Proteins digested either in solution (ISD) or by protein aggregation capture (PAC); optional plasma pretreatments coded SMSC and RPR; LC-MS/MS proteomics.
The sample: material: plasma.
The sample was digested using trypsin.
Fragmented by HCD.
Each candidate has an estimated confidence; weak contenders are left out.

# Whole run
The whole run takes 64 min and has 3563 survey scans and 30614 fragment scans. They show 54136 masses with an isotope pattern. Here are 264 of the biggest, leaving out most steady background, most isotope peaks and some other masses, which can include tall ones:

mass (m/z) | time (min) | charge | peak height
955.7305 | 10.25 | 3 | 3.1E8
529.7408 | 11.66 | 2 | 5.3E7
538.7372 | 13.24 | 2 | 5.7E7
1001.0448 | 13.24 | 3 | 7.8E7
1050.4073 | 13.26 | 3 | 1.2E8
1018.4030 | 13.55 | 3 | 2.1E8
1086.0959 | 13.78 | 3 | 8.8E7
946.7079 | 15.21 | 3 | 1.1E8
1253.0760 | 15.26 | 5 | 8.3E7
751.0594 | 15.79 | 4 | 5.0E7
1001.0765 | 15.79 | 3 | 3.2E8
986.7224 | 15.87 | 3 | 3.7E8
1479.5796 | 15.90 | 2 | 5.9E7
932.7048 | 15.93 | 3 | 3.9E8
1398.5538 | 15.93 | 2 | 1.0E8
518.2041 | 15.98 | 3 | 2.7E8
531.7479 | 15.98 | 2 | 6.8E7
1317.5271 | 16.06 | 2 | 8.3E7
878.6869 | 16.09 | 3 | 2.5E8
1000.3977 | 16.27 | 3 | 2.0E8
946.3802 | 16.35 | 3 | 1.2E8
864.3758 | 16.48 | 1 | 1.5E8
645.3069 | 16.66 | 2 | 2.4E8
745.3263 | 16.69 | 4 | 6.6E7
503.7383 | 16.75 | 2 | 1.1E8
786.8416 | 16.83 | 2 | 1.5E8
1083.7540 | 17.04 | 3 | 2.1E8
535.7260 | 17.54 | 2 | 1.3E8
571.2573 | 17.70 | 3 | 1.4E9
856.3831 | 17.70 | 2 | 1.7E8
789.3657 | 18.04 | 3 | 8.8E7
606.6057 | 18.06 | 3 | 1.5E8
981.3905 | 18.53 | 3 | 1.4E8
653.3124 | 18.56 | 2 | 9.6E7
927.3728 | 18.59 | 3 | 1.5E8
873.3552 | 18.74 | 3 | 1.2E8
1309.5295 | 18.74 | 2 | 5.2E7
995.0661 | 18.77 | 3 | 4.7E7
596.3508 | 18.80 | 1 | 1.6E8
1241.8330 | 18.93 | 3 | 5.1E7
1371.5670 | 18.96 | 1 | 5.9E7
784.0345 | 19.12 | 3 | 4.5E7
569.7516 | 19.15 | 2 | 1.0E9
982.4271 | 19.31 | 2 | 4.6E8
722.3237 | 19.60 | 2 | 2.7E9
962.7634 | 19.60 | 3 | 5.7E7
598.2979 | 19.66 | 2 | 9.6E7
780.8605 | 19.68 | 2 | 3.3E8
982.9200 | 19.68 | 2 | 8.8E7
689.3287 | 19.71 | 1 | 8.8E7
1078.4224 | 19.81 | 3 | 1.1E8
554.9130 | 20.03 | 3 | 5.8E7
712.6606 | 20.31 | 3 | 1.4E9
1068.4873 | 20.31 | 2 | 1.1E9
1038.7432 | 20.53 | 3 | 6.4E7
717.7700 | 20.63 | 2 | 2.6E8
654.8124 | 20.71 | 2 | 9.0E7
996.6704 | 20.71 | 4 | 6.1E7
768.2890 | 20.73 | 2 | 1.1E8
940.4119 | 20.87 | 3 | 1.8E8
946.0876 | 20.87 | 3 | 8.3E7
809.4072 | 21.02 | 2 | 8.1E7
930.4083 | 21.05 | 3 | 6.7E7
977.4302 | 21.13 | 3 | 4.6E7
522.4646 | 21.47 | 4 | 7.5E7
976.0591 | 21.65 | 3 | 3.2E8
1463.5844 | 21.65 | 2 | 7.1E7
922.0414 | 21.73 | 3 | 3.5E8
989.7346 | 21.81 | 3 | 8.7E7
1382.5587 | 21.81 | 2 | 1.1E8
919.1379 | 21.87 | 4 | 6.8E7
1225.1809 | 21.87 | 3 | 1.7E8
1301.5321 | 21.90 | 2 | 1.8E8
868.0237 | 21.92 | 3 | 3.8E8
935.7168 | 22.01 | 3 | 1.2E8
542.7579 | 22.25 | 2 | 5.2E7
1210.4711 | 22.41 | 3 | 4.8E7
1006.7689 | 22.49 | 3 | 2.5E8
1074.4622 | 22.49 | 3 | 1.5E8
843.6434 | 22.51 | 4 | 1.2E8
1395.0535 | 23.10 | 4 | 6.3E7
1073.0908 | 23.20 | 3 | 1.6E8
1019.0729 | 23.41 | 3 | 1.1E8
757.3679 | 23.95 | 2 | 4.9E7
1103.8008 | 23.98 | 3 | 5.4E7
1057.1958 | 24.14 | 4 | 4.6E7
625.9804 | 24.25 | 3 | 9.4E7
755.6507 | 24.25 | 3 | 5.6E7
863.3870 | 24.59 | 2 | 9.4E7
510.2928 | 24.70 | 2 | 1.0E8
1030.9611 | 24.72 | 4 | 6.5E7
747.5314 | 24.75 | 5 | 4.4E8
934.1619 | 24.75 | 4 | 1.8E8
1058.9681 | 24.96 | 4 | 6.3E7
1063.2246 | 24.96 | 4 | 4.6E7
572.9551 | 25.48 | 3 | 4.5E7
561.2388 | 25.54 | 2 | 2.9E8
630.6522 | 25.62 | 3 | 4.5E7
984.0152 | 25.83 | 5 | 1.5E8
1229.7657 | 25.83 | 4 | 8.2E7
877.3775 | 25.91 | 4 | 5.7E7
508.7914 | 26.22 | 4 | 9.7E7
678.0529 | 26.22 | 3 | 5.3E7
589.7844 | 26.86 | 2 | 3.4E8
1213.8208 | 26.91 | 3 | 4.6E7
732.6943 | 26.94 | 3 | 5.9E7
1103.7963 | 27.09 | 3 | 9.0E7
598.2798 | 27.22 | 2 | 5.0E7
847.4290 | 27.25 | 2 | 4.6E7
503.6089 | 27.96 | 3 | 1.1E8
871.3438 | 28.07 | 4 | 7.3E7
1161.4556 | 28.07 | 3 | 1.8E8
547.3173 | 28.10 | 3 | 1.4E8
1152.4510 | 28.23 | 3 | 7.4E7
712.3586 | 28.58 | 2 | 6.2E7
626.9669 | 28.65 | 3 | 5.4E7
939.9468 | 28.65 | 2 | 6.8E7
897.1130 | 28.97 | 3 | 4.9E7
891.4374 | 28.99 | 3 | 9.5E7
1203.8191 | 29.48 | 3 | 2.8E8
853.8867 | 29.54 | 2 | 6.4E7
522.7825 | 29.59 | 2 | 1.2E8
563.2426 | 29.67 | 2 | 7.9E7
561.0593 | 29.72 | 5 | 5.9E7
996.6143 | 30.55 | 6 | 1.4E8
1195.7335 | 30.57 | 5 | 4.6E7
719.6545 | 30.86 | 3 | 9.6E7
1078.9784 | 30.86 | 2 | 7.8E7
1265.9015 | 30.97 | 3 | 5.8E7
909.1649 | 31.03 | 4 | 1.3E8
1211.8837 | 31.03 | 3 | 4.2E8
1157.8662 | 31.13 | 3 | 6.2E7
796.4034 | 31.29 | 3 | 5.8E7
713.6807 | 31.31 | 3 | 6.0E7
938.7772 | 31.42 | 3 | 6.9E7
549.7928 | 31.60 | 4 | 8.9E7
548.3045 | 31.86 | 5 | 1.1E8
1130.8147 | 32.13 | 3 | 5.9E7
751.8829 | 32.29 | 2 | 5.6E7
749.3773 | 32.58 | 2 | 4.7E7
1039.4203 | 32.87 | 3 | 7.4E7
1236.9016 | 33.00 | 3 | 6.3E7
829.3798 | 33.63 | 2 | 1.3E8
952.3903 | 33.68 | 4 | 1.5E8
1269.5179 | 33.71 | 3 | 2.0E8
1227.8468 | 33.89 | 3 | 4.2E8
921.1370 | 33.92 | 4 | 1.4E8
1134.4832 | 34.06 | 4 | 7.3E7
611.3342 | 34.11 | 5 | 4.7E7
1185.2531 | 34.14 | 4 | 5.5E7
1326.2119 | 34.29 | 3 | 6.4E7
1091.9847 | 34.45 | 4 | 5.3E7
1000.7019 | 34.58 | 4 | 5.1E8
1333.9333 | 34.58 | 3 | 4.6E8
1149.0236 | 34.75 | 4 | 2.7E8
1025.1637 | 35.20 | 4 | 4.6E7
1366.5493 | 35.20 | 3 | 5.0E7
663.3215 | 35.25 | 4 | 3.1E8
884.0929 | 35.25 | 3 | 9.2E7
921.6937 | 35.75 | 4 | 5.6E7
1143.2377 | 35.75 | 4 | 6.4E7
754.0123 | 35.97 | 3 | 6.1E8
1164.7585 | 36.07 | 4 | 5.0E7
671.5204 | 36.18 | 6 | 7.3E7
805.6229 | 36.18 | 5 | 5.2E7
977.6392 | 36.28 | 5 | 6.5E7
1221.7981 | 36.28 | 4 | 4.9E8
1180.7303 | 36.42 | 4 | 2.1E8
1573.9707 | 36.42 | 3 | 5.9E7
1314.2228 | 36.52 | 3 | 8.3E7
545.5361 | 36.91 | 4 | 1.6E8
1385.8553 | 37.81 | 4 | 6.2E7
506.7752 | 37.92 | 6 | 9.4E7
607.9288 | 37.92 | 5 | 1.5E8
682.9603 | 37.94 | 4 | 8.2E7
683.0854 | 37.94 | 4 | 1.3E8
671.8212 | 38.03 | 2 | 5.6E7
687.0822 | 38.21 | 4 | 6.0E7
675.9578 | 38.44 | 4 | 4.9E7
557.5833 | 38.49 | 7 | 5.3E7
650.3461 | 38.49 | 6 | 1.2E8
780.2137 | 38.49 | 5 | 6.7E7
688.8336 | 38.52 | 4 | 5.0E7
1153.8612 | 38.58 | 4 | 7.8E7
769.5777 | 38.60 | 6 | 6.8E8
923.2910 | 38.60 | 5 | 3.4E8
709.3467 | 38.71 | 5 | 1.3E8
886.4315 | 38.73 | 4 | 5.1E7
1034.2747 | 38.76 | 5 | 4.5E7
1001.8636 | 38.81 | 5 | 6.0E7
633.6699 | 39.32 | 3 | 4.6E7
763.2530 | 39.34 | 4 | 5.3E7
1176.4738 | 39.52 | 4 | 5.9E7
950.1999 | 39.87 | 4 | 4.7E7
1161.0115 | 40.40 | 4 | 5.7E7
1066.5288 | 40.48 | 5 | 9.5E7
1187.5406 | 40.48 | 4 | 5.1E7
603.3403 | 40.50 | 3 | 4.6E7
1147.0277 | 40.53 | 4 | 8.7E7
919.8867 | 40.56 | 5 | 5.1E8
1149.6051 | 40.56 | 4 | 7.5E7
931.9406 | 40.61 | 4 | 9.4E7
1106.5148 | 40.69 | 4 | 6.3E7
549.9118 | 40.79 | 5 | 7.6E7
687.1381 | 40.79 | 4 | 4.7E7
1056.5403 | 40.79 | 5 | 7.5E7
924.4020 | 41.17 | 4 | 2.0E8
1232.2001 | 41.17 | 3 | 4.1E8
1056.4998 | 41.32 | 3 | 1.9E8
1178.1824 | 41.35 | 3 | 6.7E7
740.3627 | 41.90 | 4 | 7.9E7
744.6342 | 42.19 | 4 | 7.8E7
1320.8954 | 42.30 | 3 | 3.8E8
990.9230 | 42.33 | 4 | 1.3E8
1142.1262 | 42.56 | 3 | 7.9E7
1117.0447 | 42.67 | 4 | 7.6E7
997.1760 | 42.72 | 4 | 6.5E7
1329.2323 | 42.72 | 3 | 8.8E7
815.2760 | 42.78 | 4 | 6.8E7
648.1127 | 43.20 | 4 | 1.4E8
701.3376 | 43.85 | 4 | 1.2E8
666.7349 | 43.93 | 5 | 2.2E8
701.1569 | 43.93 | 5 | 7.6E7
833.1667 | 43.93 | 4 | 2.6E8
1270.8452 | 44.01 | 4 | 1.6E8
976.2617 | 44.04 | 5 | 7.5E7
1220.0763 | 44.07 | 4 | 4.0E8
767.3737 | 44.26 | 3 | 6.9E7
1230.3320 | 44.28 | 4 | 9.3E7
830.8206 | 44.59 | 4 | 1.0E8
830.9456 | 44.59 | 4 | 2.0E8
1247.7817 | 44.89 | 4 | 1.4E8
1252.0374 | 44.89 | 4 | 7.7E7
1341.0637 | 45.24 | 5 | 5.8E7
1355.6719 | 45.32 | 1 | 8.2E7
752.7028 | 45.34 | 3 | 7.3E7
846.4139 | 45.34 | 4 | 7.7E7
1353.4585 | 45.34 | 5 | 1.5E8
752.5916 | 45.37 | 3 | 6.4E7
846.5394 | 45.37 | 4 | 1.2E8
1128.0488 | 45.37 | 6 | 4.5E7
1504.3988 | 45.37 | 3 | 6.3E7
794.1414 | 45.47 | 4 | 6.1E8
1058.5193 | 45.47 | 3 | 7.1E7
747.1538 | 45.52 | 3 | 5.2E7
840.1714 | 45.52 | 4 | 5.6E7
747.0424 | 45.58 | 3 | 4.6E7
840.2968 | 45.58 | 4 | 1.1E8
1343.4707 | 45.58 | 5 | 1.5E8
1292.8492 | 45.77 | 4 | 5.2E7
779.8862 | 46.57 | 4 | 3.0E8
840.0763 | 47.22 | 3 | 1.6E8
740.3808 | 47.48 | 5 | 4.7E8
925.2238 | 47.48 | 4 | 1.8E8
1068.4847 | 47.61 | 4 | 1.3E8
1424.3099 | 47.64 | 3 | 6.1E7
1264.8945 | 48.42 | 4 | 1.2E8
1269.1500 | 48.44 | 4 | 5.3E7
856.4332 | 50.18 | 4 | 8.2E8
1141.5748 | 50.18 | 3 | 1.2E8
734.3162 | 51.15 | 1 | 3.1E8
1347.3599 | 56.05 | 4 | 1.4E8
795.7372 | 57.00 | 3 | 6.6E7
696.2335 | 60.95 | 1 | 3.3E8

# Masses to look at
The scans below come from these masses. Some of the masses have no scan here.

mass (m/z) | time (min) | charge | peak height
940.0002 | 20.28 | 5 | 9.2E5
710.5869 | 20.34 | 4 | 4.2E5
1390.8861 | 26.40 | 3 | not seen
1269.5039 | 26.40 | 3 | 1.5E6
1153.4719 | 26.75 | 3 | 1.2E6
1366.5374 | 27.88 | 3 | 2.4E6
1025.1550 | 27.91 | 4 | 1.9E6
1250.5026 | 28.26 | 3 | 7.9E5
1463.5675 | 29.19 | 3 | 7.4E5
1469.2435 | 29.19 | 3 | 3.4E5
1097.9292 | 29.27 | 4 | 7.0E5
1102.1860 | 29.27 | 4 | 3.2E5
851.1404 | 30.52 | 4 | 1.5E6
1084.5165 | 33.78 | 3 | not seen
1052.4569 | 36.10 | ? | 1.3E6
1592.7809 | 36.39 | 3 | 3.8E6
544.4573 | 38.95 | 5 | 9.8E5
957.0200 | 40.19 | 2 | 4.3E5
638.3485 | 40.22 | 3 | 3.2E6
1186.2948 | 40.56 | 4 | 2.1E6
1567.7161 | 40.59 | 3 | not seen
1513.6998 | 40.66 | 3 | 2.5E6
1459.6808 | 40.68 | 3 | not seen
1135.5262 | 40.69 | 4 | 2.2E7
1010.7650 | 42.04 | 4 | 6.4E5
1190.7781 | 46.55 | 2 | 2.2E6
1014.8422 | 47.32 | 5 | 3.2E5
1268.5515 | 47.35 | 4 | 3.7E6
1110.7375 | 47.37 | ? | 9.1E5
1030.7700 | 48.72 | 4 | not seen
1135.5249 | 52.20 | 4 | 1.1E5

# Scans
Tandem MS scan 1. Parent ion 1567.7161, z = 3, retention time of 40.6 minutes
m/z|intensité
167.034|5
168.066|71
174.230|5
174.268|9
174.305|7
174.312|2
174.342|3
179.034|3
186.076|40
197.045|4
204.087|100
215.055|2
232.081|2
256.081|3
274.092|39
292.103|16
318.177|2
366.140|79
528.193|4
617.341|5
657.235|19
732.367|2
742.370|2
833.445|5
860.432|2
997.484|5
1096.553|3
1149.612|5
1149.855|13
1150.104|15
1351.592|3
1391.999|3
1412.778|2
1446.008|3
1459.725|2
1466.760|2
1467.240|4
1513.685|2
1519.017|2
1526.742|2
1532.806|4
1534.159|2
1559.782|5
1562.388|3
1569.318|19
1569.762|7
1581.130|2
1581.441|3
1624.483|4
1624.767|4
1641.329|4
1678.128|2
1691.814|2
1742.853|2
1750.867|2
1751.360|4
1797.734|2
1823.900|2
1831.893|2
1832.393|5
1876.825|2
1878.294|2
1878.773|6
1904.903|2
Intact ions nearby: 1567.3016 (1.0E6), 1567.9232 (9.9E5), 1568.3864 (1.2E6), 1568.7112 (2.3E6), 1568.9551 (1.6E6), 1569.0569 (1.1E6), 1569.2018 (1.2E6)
Best match: EEQFNSTFRVVSVLTVVHQDWLNGK with an N-glycan of about 1769 Da, composition not settled [0.90]
Matched peaks: y3 +NGK (318.177), y5 +WL (617.341), y6 +D (732.367), y7 +Q (860.432), y8 +H (997.484), y9 +V (1096.553), oxonium HexNAc-2H2O (168.066), oxonium HexNAc-H2O (186.076), oxonium HexNAc (204.087), oxonium HexHexNAc (366.140), oxonium Hex2HexNAc (528.193), Y0 2+ (1466.760), Y1+Fuc 2+ (1641.329), Y2+Fuc 2+ (1742.853), Y3 2+ (1750.867), Y4 2+ (1831.893), Y3 2+ isotope (1751.360), Y4 2+ isotope (1832.393)

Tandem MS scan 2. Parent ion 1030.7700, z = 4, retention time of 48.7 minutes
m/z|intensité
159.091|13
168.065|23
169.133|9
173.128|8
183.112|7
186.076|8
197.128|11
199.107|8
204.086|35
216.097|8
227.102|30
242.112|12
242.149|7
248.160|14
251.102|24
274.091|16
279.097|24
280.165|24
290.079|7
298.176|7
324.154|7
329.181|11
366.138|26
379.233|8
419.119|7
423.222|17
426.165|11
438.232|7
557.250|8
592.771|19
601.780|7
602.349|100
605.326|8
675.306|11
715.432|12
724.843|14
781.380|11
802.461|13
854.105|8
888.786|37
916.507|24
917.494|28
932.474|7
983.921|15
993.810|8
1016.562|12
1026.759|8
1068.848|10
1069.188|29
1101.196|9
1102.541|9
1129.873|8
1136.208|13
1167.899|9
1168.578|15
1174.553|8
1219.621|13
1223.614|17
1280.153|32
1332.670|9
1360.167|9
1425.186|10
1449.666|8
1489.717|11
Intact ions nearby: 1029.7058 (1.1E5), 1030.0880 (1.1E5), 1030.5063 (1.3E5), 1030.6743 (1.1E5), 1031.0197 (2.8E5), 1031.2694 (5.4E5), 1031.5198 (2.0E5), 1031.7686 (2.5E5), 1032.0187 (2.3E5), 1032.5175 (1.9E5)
Best match: NNNEKDMALTAFVLISLQEAKDIC(+57.02)EEQVNSLPGSITK [0.90]
Matched peaks: y2 +TK (248.160), y6 (602.349), y7 +L (715.432), y8 +S (802.461), y9 +N (916.507), b11 2+ (601.780), b12 2+ +F (675.306), b13 2+ +V (724.843), b14 2+ +L (781.380), b22 2+ (1223.614), b23 2+ +I (1280.153), b24 2+ +C(+57.02) (1360.167), b28 3+ (1068.848), b10-H2O 2+ (557.250), b11-H2O 2+ (592.771), internal PGS (242.112), internal SLP-H2O (280.165), internal SLP (298.176), internal SLQ (329.181), internal C(+57.02)EE (419.119), b28 3+ isotope (1069.188)

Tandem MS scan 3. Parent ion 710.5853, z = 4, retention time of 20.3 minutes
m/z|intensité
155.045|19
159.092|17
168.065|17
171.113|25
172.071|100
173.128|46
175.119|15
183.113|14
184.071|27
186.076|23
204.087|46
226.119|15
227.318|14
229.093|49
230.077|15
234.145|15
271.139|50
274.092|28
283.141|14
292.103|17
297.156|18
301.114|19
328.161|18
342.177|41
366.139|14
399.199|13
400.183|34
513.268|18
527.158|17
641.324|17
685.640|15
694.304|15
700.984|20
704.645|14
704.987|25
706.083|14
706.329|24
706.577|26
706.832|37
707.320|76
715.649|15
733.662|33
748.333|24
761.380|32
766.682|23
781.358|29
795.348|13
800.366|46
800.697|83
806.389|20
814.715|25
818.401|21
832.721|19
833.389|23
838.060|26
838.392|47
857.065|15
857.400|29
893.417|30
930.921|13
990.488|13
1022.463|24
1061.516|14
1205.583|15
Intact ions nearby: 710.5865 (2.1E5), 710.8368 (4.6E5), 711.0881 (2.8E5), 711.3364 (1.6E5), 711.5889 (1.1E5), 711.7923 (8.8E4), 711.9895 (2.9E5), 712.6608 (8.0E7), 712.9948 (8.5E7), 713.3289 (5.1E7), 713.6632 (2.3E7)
Best match: GNVAVTVSGH(+57.02)TC(+57.02)QHWSAQTPHTHNR [0.60]; else GNVAVTVSGHTC(+57.02)QH(+57.02)WSAQTPHTHNR [0.05]; else something else [0.35]
Matched peaks (first sequence): y1 +R (175.119), y6 (761.380), y8 +QT (990.488), y9 +A (1061.516), y13 2+ (800.366), y15 2+ +TC(+57.02) (930.921), y16 3+ +H(+57.02) (685.640), y17 3+ +G (704.645), y18 3+ +S (733.662), y19 3+ +V (766.682), y21 3+ +VT (833.389), y22 3+ +A (857.065), b2 +GN (172.071), b3 +V (271.139), b4 +A (342.177), b2-NH3 (155.045), parent-H2O 4+ (706.083), parent-NH3 4+ (706.329), imm(W) (159.092), parent-NH3 4+ isotope (706.577), parent-NH3 4+ 2nd isotope (706.832), y22 3+ isotope (857.400)

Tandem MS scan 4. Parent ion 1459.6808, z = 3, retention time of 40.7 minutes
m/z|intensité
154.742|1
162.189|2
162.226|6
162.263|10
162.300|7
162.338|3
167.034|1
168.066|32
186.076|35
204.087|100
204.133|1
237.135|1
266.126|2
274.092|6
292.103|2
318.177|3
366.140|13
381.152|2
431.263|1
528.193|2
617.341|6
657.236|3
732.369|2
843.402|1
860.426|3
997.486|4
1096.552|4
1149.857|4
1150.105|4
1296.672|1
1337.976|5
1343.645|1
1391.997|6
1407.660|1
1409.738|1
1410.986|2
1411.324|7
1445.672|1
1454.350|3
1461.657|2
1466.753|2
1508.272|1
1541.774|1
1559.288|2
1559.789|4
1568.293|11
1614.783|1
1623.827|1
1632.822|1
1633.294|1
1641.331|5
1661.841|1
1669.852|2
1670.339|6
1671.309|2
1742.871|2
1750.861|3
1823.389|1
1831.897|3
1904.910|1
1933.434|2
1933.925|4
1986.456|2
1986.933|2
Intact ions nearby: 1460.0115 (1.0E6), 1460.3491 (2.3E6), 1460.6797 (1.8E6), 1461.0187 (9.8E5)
Best match: EEQFNSTFRVVSVLTVVHQDWLNGK carrying about 1445 Da of N-glycan of unsettled composition [0.90]
Matched peaks: y2 +GK (204.133), y3 +N (318.177), y4 +L (431.263), y5 +W (617.341), y6 +D (732.369), y7 +Q (860.426), y8 +H (997.486), y9 +V (1096.552), y11 +TV (1296.672), y7-NH3 (843.402), b12-NH3 (1407.660), oxonium HexNAc-2H2O (168.066), oxonium HexNAc-H2O (186.076), oxonium HexNAc (204.087), oxonium HexHexNAc (366.140), oxonium Hex2HexNAc (528.193), Y0 2+ (1466.753), Y1 2+ (1568.293), Y1+Fuc 2+ (1641.331), Y2+Fuc 2+ (1742.871), Y3 2+ (1750.861), Y4 2+ (1831.897), internal VH (237.135), internal HQ (266.126), internal HQD (381.152)

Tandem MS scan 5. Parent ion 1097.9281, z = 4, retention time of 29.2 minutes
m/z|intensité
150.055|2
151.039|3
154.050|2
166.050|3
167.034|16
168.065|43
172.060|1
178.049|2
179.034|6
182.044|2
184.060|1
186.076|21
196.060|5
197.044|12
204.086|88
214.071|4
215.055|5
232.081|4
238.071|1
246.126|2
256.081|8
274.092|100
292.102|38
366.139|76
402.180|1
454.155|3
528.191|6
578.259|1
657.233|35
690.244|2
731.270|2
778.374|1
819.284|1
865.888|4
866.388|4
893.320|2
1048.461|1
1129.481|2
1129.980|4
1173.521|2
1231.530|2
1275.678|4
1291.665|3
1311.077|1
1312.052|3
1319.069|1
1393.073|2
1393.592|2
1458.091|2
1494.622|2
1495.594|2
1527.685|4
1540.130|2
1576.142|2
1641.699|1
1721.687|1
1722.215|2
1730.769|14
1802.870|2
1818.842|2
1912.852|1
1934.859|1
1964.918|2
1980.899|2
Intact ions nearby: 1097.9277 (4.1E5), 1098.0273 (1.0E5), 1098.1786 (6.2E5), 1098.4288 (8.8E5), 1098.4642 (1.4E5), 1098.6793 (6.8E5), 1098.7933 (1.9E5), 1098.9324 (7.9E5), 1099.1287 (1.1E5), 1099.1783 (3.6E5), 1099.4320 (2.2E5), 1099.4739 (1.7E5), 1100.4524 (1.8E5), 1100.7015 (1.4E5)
Best match: C(+57.02)IQAN(+2861.00)YSLMENGK [0.90]
Matched peaks: y5 (578.259), y7 +SL (778.374), b3 +C(+57.02)IQ (402.180), a2 (246.126), oxonium HexNAc-2H2O (168.065), oxonium HexNAc-H2O (186.076), oxonium HexNAc (204.086), oxonium NeuAc-H2O (274.092), oxonium NeuAc (292.102), oxonium HexHexNAc (366.139), oxonium Hex2HexNAc (528.191), oxonium HexHexNAcNeuAc (657.233), Y1 2+ (865.888), Y3 2+ (1048.461), Y4 2+ (1129.481), Y0 (1527.685), Y1 (1730.769), Y1 2+ isotope (866.388), Y4 2+ isotope (1129.980)

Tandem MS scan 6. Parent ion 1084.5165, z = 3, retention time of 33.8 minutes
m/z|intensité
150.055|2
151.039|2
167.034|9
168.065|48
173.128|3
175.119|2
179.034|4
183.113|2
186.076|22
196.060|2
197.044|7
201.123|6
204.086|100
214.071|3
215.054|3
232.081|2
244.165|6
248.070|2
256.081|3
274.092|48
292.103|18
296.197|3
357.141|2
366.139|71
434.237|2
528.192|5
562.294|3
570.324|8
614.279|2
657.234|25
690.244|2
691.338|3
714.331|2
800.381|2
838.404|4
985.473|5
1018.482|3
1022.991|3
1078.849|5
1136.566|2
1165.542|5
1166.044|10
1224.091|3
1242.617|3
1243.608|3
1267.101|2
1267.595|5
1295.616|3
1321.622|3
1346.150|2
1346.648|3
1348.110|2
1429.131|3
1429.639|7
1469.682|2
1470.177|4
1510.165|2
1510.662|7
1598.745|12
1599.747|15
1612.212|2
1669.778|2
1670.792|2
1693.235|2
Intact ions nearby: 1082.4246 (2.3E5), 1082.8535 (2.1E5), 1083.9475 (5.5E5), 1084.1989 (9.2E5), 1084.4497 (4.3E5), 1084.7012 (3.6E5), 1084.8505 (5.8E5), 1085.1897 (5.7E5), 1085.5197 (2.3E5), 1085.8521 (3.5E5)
Best match: VTISC(+57.02)TGSSSNIGAGYDVH(+57.02)WYQQLPGTAPK [0.35]; else something else [0.65]
Matched peaks: y2 +PK (244.165), y6 (570.324), y18 2+ (1022.991), y20 2+ +NI (1136.566), y23 2+ +SSS (1267.101), y24 2+ +G (1295.616), y25 2+ +T (1346.150), y27 2+ +SC(+57.02) (1469.682), b2 +VT (201.123), y17-H2O 2+ (985.473), b2-H2O (183.113), b3-H2O (296.197), a2 (173.128), parent-NH3 3+ (1078.849), y25 2+ isotope (1346.648), y27 2+ isotope (1470.177)

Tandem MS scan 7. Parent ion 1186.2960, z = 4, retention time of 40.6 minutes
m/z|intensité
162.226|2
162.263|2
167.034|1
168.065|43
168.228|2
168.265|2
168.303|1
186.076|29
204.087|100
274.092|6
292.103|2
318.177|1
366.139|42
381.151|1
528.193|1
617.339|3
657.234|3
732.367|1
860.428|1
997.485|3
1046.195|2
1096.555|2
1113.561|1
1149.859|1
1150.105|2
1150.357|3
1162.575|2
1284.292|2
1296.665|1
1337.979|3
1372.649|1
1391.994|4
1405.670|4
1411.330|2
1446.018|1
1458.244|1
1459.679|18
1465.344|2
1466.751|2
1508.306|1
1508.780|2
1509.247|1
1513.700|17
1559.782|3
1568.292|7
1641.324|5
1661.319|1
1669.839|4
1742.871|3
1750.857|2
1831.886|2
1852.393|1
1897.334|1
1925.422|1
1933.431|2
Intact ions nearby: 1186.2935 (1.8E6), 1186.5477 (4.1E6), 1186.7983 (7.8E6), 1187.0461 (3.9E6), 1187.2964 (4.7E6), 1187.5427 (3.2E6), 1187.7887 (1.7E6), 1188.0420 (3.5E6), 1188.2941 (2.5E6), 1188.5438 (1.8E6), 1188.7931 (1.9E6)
Best match: EEQFNSTFRVVSVLTVVHQDWLNGK carrying about 1810 Da of N-glycan of unsettled composition [0.90]
Matched peaks: y3 +NGK (318.177), y5 +WL (617.339), y6 +D (732.367), y7 +Q (860.428), y8 +H (997.485), y9 +V (1096.555), y11 +TV (1296.665), oxonium HexNAc-2H2O (168.065), oxonium HexNAc-H2O (186.076), oxonium HexNAc (204.087), oxonium HexHexNAc (366.139), oxonium Hex2HexNAc (528.193), Y2 3+ (1113.561), Y0 2+ (1466.751), Y1 2+ (1568.292), Y1+Fuc 2+ (1641.324), Y2 2+ (1669.839), Y2+Fuc 2+ (1742.871), Y3 2+ (1750.857), Y4 2+ (1831.886), internal HQD (381.151)

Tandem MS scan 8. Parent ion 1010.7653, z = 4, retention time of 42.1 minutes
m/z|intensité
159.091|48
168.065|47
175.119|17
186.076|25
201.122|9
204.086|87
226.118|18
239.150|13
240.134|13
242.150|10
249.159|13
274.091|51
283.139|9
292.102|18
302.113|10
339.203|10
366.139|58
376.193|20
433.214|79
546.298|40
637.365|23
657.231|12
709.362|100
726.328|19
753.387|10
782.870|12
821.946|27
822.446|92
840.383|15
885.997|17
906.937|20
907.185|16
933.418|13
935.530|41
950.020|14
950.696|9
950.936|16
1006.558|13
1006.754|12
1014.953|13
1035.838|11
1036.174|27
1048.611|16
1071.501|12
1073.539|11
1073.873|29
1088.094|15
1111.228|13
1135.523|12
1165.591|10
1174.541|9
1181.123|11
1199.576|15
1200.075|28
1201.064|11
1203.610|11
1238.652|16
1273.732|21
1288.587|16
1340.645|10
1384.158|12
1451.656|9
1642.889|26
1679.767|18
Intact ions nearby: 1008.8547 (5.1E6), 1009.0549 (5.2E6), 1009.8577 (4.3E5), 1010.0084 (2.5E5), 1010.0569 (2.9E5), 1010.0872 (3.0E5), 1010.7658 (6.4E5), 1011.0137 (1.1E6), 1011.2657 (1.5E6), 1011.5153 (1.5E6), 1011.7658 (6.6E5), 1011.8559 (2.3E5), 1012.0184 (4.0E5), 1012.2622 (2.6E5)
Best match: SSQSLLHSNGYNYLDWYLQKPGQSPQLLIYLGSNR [0.99]
Matched peaks: y1 +R (175.119), y3 +SN (376.193), y4 +G (433.214), y5 +L (546.298), y6 +Y (709.362), y7 +I (822.446), y8 +L (935.530), y9 +L (1048.611), y11 +PQ (1273.732), y11 2+ (637.365), y15 (1642.889), y15 2+ (821.946), y16 2+ +K (885.997), y17 2+ +Q (950.020), y18 2+ +L (1006.558), y19 2+ +Y (1088.094), y20 2+ +W (1181.123), y21 2+ +D (1238.652), b7 (753.387), b11 (1174.541), b12 +N (1288.587), b13 +Y (1451.656), b13 2+ (726.328), b14 2+ +L (782.870), b15 +D (1679.767), b15 2+ (840.383), b16 2+ +W (933.418), b17 2+ +Y (1014.953), b18 2+ +L (1071.501), b19 2+ +Q (1135.523), b20 2+ +K (1199.576), b23 2+ +PGQ (1340.645), b24 2+ +S (1384.158), b27 3+ +PQL (1035.838), b28 3+ +L (1073.539), b29 3+ +I (1111.228), b30 3+ +Y (1165.591), internal SL (201.122), internal PQ (226.118), internal LQ (242.150), internal PGQ (283.139), internal DW (302.113), internal PQL (339.203), imm(W) (159.091), b27 3+ isotope (1036.174), b28 3+ isotope (1073.873), b20 2+ isotope (1200.075)

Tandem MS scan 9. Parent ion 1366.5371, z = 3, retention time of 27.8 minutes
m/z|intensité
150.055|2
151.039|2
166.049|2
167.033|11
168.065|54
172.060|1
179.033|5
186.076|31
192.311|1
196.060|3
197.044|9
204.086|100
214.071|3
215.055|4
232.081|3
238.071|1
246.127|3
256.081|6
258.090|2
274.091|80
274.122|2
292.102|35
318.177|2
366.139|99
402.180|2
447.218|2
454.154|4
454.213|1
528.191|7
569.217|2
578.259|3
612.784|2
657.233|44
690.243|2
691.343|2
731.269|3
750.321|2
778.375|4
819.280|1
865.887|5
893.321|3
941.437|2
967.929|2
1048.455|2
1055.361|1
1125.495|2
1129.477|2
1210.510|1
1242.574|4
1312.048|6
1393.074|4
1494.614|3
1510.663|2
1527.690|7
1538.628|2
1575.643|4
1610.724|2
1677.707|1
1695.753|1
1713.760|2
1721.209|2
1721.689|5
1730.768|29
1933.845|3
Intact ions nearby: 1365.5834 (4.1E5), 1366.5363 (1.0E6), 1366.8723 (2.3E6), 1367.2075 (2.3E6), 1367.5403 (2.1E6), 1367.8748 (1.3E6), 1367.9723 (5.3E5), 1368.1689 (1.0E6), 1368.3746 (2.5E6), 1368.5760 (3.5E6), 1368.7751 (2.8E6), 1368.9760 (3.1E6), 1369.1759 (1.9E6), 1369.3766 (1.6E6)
Best match: C(+57.02)IQAN(+2569.90)YSLMENGK [0.90]
Matched peaks: y3 +NGK (318.177), y4 +E (447.218), y5 +M (578.259), y6 +L (691.343), y7 +S (778.375), y8 +Y (941.437), b2 +C(+57.02)I (274.122), b3 +Q (402.180), b6 +ANY (750.321), b10 (1210.510), a2 (246.127), oxonium HexNAc-2H2O (168.065), oxonium HexNAc-H2O (186.076), oxonium HexNAc (204.086), oxonium NeuAc-H2O (274.091), oxonium NeuAc (292.102), oxonium HexHexNAc (366.139), oxonium Hex2HexNAc (528.191), oxonium HexHexNAcNeuAc (657.233), Y1 2+ (865.887), Y3 2+ (1048.455), Y4 2+ (1129.477), Y0 (1527.690), Y1 (1730.768), Y2 (1933.845)

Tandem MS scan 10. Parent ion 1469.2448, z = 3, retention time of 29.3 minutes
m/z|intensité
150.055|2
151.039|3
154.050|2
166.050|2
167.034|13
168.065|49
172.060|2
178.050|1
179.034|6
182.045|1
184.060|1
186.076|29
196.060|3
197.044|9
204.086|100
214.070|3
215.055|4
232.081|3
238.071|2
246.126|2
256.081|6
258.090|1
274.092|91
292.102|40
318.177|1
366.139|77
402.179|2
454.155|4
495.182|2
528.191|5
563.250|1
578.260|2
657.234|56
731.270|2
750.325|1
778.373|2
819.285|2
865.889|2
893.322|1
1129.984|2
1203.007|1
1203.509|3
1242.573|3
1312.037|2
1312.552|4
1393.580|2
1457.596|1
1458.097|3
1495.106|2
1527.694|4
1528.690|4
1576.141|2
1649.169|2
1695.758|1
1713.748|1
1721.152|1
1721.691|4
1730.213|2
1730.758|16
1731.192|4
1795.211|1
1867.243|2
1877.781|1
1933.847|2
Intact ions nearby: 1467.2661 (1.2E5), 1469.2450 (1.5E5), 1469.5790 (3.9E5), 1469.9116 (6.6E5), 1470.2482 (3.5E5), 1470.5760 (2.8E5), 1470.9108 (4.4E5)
Best match: C(+57.02)IQANYSLMENGK with an N-glycan of about 2878 Da, composition not settled [0.90]
Matched peaks: y3 +NGK (318.177), y5 +ME (578.260), y7 +SL (778.373), b3 +C(+57.02)IQ (402.179), b6 +ANY (750.325), a2 (246.126), oxonium HexNAc-2H2O (168.065), oxonium HexNAc-H2O (186.076), oxonium HexNAc (204.086), oxonium NeuAc-H2O (274.092), oxonium NeuAc (292.102), oxonium HexHexNAc (366.139), oxonium Hex2HexNAc (528.191), oxonium HexHexNAcNeuAc (657.234), Y1 2+ (865.889), Y0 (1527.694), Y1 (1730.758), Y2 (1933.847), Y0 isotope (1528.690)

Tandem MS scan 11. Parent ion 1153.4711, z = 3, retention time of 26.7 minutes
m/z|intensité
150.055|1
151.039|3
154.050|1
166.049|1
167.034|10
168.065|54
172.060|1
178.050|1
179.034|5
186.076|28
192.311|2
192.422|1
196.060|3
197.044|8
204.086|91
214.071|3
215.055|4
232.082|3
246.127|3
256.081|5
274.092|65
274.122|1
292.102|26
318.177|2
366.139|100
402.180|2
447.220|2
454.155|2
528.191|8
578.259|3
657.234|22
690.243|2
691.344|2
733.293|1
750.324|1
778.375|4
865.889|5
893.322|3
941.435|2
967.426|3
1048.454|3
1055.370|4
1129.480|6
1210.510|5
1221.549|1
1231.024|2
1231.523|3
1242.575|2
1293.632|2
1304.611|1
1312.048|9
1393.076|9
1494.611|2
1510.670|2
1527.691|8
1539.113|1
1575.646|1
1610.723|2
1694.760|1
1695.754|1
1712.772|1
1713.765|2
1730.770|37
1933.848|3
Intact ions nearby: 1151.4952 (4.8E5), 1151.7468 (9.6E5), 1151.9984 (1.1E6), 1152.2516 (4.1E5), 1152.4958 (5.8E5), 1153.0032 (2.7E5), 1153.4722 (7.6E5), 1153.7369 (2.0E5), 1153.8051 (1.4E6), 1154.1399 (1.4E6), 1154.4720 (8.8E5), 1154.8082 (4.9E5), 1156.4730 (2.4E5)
Best match: C(+57.02)IQANYSLMENGK plus an N-glycan near 1931 Da; its composition is open [0.90]
Matched peaks: y3 +NGK (318.177), y4 +E (447.220), y5 +M (578.259), y6 +L (691.344), y7 +S (778.375), y8 +Y (941.435), b2 +C(+57.02)I (274.122), b3 +Q (402.180), b6 +ANY (750.324), b6-NH3 (733.293), a2 (246.127), oxonium HexNAc-2H2O (168.065), oxonium HexNAc-H2O (186.076), oxonium HexNAc (204.086), oxonium HexHexNAc (366.139), oxonium Hex2HexNAc (528.191), Y1 2+ (865.889), Y2 2+ (967.426), Y3 2+ (1048.454), Y4 2+ (1129.480), Y0 (1527.691), Y1 (1730.770), Y2 (1933.848)

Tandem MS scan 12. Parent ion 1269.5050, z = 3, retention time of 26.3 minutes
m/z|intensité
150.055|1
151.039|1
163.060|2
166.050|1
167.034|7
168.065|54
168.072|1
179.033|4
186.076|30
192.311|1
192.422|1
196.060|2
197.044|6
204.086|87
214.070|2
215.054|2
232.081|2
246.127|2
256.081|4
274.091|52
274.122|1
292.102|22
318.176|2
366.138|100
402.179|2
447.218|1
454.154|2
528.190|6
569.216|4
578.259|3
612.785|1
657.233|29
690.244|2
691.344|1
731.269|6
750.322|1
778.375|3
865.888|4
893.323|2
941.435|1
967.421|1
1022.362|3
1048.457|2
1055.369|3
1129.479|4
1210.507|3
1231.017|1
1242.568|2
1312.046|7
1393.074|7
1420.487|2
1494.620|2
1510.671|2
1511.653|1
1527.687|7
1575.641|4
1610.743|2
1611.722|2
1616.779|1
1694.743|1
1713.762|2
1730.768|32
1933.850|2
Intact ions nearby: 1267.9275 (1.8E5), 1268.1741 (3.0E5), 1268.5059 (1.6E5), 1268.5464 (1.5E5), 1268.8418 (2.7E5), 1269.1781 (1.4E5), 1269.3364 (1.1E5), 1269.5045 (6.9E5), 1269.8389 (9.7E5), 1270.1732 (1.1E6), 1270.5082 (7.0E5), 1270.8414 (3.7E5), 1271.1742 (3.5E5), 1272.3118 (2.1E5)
Best match: C(+57.02)IQAN(+2278.81)YSLMENGK [0.90]
Matched peaks: y3 +NGK (318.176), y4 +E (447.218), y5 +M (578.259), y6 +L (691.344), y7 +S (778.375), y8 +Y (941.435), b2 +C(+57.02)I (274.122), b3 +Q (402.179), b6 +ANY (750.322), b10 (1210.507), a2 (246.127), oxonium HexNAc-2H2O (168.065), oxonium HexNAc-H2O (186.076), oxonium HexNAc (204.086), oxonium NeuAc-H2O (274.091), oxonium NeuAc (292.102), oxonium HexHexNAc (366.138), oxonium Hex2HexNAc (528.190), oxonium HexHexNAcNeuAc (657.233), Y1 2+ (865.888), Y2 2+ (967.421), Y3 2+ (1048.457), Y4 2+ (1129.479), Y0 (1527.687), Y1 (1730.768), Y2 (1933.850)

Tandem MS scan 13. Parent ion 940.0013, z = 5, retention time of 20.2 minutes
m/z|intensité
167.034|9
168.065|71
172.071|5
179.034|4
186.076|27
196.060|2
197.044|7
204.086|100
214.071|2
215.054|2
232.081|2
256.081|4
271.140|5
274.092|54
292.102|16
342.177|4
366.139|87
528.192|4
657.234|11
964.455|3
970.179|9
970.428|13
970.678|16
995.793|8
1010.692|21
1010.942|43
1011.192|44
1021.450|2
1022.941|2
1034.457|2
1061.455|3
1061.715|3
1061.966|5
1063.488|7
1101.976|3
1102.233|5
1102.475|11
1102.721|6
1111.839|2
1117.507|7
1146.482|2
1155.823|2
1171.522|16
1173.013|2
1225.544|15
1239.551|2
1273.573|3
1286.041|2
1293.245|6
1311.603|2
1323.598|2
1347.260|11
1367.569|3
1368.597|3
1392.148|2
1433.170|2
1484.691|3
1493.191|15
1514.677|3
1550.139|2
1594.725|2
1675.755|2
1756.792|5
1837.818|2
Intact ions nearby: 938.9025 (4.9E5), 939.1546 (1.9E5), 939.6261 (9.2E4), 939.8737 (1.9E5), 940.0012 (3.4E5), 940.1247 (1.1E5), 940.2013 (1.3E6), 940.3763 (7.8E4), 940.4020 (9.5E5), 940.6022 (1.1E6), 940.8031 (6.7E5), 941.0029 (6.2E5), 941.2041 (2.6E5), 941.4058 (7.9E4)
Best match: GNVAVTVSGHTC(+57.02)QHWSAQTPHTHN(+1913.68)R [0.90]
Matched peaks: y20 2+ (1171.522), b2 +GN (172.071), b3 +V (271.140), b4 +A (342.177), b13 (1311.603), oxonium HexNAc-2H2O (168.065), oxonium HexNAc-H2O (186.076), oxonium HexNAc (204.086), oxonium NeuAc-H2O (274.092), oxonium NeuAc (292.102), oxonium HexHexNAc (366.139), oxonium Hex2HexNAc (528.192), oxonium HexHexNAcNeuAc (657.234), Y1 3+ (995.793), Y2 3+ (1063.488), Y3 3+ (1117.507), Y5 3+ (1225.544), Y1 2+ (1493.191), Y2 2+ (1594.725), Y3 2+ (1675.755), Y4 2+ (1756.792), Y5 2+ (1837.818)

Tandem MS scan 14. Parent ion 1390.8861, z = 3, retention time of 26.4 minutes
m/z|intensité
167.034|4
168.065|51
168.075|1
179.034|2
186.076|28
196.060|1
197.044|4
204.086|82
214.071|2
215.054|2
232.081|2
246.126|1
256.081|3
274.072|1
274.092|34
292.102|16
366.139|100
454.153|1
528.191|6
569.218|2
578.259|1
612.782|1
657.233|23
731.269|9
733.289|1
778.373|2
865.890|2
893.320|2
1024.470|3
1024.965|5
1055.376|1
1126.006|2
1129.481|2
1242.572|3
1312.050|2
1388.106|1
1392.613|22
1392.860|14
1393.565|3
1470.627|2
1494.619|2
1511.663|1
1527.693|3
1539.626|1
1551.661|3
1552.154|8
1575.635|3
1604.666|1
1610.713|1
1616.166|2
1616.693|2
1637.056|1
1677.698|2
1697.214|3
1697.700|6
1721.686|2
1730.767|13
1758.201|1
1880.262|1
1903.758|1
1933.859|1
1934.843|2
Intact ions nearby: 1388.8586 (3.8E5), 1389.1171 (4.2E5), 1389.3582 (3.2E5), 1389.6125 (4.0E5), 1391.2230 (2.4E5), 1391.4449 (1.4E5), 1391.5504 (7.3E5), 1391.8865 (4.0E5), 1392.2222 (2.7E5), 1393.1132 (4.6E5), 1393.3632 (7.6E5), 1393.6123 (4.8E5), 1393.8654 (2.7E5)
Best match: unidentified

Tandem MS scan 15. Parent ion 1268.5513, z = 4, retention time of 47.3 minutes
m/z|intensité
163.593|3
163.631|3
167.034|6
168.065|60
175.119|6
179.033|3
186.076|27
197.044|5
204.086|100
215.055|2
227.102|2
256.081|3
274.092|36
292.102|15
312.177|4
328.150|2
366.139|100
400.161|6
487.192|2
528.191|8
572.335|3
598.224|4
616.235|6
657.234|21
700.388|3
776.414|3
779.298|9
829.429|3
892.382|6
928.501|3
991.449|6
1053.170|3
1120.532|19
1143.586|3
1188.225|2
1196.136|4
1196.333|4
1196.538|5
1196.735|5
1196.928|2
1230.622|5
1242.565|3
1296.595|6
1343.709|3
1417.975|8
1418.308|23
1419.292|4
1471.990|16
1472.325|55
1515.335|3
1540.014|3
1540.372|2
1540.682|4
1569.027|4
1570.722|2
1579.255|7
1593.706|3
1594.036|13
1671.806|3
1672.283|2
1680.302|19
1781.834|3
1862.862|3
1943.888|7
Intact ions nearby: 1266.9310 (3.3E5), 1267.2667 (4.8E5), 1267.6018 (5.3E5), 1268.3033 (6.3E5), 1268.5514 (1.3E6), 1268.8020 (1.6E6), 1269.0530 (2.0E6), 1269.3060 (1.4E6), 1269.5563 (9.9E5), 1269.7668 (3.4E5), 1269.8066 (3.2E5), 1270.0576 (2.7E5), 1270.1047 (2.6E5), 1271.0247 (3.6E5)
Best match: DFHSEYIVSASN(+1913.68)FTSQLSSQVEQFLHR as its M+1 isotope [0.90]
Matched peaks: y1 +R (175.119), y2 +H (312.177), y4 +FL (572.335), y5 +Q (700.388), y6 +E (829.429), y7 +V (928.501), y9 +SQ (1143.586), y10 +S (1230.622), y11 +L (1343.709), b3 +DFH (400.161), b4 +S (487.192), b5 +E (616.235), b6 +Y (779.298), b7 +I (892.382), b8 +V (991.449), b5-H2O (598.224), oxonium HexNAc-2H2O (168.065), oxonium HexNAc-H2O (186.076), oxonium HexNAc (204.086), oxonium NeuAc-H2O (274.092), oxonium NeuAc (292.102), oxonium HexHexNAc (366.139), oxonium Hex2HexNAc (528.191), oxonium HexHexNAcNeuAc (657.234), Y1 3+ (1120.532), Y2 3+ (1188.225), Y1 2+ (1680.302), Y2 2+ (1781.834), Y3 2+ (1862.862), Y4 2+ (1943.888)

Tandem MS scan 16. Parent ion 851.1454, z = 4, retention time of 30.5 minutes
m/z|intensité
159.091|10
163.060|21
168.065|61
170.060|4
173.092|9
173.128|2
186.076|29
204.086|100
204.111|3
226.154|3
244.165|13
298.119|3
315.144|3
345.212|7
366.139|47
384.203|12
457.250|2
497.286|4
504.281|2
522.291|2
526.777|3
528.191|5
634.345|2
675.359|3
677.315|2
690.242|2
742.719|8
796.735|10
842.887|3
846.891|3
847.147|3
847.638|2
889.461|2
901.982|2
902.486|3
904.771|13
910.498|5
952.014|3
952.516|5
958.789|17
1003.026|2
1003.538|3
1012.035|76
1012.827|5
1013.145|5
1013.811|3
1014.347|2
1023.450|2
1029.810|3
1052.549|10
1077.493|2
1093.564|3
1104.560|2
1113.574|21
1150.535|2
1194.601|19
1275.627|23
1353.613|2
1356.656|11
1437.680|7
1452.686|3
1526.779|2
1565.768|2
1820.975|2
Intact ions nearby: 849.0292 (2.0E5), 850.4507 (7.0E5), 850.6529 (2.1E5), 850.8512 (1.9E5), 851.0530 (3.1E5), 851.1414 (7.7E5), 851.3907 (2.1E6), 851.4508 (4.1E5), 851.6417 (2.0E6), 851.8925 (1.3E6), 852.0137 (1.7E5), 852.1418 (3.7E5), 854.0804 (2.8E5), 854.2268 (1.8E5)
Best match: VFHIHN(+1581.56)ESWVLLTPK [0.90]
Matched peaks: y2 +PK (244.165), y3 +T (345.212), b3 +VFH (384.203), b4 +I (497.286), b5 +H (634.345), b9 (1150.535), y2-H2O (226.154), oxonium HexNAc-2H2O (168.065), oxonium HexNAc-H2O (186.076), oxonium HexNAc (204.086), oxonium HexHexNAc (366.139), oxonium Hex2HexNAc (528.191), Y2 3+ (742.719), Y3 3+ (796.735), Y5 3+ (904.771), Y0 2+ (910.498), Y1 2+ (1012.035), Y2 2+ (1113.574), Y3 2+ (1194.601), Y4 2+ (1275.627), Y5 2+ (1356.656), imm(W) (159.091)

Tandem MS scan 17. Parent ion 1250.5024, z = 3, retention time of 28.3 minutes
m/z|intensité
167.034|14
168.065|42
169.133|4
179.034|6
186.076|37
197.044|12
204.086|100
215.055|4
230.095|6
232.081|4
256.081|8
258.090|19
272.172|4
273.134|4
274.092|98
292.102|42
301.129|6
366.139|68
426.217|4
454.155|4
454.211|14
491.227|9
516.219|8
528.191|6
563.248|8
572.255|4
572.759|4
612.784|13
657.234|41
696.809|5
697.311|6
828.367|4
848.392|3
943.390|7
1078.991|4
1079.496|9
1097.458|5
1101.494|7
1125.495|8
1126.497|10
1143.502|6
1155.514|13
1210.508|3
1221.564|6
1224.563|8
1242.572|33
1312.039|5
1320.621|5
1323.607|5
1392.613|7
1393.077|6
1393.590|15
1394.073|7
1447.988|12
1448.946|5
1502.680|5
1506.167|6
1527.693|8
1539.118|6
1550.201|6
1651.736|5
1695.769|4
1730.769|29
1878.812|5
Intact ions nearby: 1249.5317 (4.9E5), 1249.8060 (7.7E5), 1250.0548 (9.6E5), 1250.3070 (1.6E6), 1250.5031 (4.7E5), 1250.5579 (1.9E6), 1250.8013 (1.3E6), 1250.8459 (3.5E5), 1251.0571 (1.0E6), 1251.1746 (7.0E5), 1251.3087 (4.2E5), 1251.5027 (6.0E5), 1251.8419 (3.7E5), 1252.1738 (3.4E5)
Best match: unassigned

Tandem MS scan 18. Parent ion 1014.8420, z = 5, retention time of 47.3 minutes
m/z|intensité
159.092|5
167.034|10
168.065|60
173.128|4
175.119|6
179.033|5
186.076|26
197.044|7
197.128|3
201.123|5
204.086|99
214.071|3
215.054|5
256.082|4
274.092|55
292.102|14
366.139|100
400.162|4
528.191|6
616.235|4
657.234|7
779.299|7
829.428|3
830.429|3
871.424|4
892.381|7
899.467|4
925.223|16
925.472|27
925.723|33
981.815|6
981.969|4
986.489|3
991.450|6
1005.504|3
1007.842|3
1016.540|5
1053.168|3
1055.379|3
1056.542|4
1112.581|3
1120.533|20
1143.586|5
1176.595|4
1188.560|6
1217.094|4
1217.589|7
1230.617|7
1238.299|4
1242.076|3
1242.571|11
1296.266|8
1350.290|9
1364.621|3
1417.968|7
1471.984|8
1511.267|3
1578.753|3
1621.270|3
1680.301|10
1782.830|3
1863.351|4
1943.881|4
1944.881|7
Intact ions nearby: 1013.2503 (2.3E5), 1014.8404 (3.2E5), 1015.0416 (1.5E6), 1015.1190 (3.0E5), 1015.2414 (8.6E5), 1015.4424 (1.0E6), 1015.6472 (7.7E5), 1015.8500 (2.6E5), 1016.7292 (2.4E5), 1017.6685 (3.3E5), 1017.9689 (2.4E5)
Best match: DFHSEYIVSASN(+1913.68)FTSQLSSQVEQFLHR [0.90]
Matched peaks: y1 +R (175.119), y6 (829.428), y9 +SQV (1143.586), y10 +S (1230.617), y14 2+ (830.429), b3 +DFH (400.162), b5 +SE (616.235), b6 +Y (779.299), b7 +I (892.381), b8 +V (991.450), oxonium HexNAc-2H2O (168.065), oxonium HexNAc-H2O (186.076), oxonium HexNAc (204.086), oxonium NeuAc-H2O (274.092), oxonium NeuAc (292.102), oxonium HexHexNAc (366.139), oxonium Hex2HexNAc (528.191), oxonium HexHexNAcNeuAc (657.234), Y1 3+ (1120.533), Y4 3+ (1296.266), Y0 2+ (1578.753), Y1 2+ (1680.301), Y4 2+ (1943.881), internal LS-CO (173.128), internal LS (201.123)

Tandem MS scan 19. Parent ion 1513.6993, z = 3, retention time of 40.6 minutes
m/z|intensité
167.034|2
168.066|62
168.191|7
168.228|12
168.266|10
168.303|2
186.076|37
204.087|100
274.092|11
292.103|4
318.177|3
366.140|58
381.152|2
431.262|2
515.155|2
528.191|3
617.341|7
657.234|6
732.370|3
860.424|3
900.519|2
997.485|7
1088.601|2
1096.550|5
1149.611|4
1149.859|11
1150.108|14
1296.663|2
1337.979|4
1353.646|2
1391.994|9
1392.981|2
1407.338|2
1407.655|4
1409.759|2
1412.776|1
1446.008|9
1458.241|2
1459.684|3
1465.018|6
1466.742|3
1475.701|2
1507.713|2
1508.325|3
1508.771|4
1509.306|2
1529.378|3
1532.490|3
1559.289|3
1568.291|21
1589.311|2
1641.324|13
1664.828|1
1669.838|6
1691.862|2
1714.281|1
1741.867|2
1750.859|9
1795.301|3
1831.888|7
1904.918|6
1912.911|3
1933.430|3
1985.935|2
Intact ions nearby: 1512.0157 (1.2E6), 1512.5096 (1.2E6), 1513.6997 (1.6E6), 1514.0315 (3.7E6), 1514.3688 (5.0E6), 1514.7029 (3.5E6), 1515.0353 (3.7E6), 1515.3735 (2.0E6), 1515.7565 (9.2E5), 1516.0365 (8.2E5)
Best match: EEQFNSTFRVVSVLTVVHQDWLNGK with an N-glycan of about 1607 Da, composition not settled [0.90]
Matched peaks: y3 +NGK (318.177), y4 +L (431.262), y5 +W (617.341), y6 +D (732.370), y7 +Q (860.424), y8 +H (997.485), y9 +V (1096.550), y11 +TV (1296.663), y12 +L (1409.759), b12-NH3 (1407.655), oxonium HexNAc-2H2O (168.066), oxonium HexNAc-H2O (186.076), oxonium HexNAc (204.087), oxonium HexHexNAc (366.140), oxonium Hex2HexNAc (528.191), Y0 2+ (1466.742), Y1 2+ (1568.291), Y1+Fuc 2+ (1641.324), Y2 2+ (1669.838), Y3 2+ (1750.859), Y4 2+ (1831.888), Y5 2+ (1912.911), internal HQD (381.152)

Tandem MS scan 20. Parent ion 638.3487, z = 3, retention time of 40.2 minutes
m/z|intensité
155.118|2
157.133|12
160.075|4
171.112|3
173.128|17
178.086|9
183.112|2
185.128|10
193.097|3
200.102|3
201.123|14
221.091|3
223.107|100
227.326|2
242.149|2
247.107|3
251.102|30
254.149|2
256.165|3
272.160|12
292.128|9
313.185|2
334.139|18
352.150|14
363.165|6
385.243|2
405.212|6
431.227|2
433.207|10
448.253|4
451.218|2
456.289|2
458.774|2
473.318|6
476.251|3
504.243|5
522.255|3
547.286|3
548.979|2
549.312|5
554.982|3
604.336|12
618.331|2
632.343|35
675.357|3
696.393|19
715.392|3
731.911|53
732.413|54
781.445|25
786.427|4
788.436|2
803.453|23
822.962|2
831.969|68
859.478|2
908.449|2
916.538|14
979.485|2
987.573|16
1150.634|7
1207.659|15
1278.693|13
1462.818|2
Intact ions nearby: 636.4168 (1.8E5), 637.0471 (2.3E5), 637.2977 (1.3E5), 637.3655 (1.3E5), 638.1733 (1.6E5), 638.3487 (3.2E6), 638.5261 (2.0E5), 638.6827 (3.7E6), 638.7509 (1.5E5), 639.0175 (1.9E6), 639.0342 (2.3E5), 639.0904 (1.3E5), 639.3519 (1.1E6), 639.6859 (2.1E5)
Best match: SYTVAIAGYALAQMGRLK [0.99]
Matched peaks: y4 (473.318), y6 +QM (732.413), y7 +A (803.453), y8 +L (916.538), y8 2+ (458.774), y9 +A (987.573), y10 +Y (1150.634), y11 +G (1207.659), y11 2+ (604.336), y12 +A (1278.693), y13 2+ +I (696.393), y14 +A (1462.818), y14 2+ (731.911), y15 2+ +V (781.445), y16 2+ +T (831.969), y16 3+ (554.982), b2 +SY (251.102), b3 +T (352.150), b4 +V (451.218), b5 +A (522.255), y4-NH3 (456.289), y6-NH3 (715.392), y7-NH3 (786.427), y16-H2O 2+ (822.962), b3-H2O (334.139), b4-H2O (433.207), b5-H2O (504.243), b9-H2O (908.449), b10-H2O (979.485), a2 (223.107), parent-H2O 3+ (632.343), internal AI-CO (157.133), internal VA (171.112), internal TV-CO (173.128), internal TV-H2O (183.112), internal AI (185.128), internal GY-CO (193.097), internal AQ (200.102), internal TV (201.123), internal GY (221.091), internal IAG (242.149), internal TVA-H2O (254.149), internal AIA (256.165), internal TVA (272.160), internal AGY (292.128), internal LAQ (313.185), internal AGYA (363.165), internal TVAI (385.243), internal IAGY (405.212)

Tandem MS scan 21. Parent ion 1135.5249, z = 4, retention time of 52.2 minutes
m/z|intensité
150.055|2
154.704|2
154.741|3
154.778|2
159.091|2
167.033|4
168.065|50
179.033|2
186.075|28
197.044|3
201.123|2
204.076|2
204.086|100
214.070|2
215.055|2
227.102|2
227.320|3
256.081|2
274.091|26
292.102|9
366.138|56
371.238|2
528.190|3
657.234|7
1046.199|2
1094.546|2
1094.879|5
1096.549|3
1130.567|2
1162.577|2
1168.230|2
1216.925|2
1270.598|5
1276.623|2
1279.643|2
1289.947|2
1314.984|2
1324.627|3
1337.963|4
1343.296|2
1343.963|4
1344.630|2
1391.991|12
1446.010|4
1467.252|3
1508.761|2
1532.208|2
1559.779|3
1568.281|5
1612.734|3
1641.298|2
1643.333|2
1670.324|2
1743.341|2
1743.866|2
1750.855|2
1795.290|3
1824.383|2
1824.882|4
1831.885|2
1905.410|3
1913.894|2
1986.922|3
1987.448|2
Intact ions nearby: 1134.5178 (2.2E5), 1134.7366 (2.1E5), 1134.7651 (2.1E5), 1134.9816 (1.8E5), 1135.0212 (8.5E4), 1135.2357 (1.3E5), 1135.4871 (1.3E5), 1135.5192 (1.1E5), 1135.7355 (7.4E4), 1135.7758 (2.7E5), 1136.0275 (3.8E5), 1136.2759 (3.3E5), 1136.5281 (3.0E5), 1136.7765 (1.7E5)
Best match: no peptide assigned

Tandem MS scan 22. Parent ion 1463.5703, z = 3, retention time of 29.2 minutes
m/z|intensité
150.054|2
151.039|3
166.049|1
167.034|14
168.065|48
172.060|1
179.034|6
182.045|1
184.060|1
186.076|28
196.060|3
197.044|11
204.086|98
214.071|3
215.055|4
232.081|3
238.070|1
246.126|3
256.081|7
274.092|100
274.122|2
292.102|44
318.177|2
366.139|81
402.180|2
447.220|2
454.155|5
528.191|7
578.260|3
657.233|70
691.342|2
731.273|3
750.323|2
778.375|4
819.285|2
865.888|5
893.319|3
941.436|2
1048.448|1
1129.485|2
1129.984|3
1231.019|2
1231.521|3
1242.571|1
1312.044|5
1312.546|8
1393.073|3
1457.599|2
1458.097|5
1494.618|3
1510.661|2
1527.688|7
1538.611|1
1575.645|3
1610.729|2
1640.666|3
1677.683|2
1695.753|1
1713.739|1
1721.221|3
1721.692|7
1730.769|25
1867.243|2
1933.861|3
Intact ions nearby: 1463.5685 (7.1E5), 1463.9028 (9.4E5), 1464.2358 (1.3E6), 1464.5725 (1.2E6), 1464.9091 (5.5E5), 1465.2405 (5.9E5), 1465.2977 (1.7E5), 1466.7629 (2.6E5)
Best match: C(+57.02)IQAN(+2861.00)YSLMENGK [0.90]
Matched peaks: y3 +NGK (318.177), y4 +E (447.220), y5 +M (578.260), y6 +L (691.342), y7 +S (778.375), y8 +Y (941.436), b2 +C(+57.02)I (274.122), b3 +Q (402.180), b6 +ANY (750.323), a2 (246.126), oxonium HexNAc-2H2O (168.065), oxonium HexNAc-H2O (186.076), oxonium HexNAc (204.086), oxonium NeuAc-H2O (274.092), oxonium NeuAc (292.102), oxonium HexHexNAc (366.139), oxonium Hex2HexNAc (528.191), oxonium HexHexNAcNeuAc (657.233), Y1 2+ (865.888), Y3 2+ (1048.448), Y4 2+ (1129.485), Y0 (1527.688), Y1 (1730.769), Y2 (1933.861), Y4 2+ isotope (1129.984)

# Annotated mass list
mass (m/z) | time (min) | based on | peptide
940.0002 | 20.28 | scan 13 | GNVAVTVSGHTC(+57.02)QHWSAQTPHTHN(+1913.68)R
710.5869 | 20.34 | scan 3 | GNVAVTVSGH(+57.02)TC(+57.02)QHWSAQTPHTHNR (uncertain)
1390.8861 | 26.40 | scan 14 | no label
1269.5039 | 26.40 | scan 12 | C(+57.02)IQAN(+2278.81)YSLMENGK
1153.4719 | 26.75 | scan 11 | C(+57.02)IQANYSLMENGK carrying about 1931 Da of N-glycan of unsettled composition
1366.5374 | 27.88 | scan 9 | C(+57.02)IQAN(+2569.90)YSLMENGK
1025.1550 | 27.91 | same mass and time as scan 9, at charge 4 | C(+57.02)IQAN(+2569.90)YSLMENGK
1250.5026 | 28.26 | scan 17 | no label
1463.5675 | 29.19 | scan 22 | C(+57.02)IQAN(+2861.00)YSLMENGK
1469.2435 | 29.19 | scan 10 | C(+57.02)IQANYSLMENGK carrying about 2878 Da of N-glycan of unsettled composition
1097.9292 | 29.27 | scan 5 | C(+57.02)IQAN(+2861.00)YSLMENGK
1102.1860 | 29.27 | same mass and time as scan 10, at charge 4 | C(+57.02)IQANYSLMENGK plus an N-glycan near 2878 Da; its composition is open
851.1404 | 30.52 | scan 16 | VFHIHN(+1581.56)ESWVLLTPK
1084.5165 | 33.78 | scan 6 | VTISC(+57.02)TGSSSNIGAGYDVH(+57.02)WYQQLPGTAPK (only a guess)
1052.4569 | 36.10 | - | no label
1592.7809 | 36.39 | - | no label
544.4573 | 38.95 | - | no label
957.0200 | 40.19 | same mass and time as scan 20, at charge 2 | SYTVAIAGYALAQMGRLK
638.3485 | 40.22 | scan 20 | SYTVAIAGYALAQMGRLK
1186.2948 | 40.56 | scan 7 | EEQFNSTFRVVSVLTVVHQDWLNGK, glycosylated (about 1810 Da of glycan, composition uncertain)
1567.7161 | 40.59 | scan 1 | EEQFNSTFRVVSVLTVVHQDWLNGK, glycosylated (about 1769 Da of glycan, composition uncertain)
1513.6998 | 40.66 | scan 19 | EEQFNSTFRVVSVLTVVHQDWLNGK plus an N-glycan near 1607 Da; its composition is open
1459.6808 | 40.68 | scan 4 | EEQFNSTFRVVSVLTVVHQDWLNGK plus an N-glycan near 1445 Da; its composition is open
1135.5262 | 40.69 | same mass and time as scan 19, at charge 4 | EEQFNSTFRVVSVLTVVHQDWLNGK plus an N-glycan near 1607 Da; its composition is open
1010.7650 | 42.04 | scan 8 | SSQSLLHSNGYNYLDWYLQKPGQSPQLLIYLGSNR
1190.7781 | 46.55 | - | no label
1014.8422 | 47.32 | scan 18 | DFHSEYIVSASN(+1913.68)FTSQLSSQVEQFLHR
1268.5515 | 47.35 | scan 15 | DFHSEYIVSASN(+1913.68)FTSQLSSQVEQFLHR as its M+1 isotope
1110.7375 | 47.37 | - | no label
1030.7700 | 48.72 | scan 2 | NNNEKDMALTAFVLISLQEAKDIC(+57.02)EEQVNSLPGSITK
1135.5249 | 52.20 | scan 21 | no label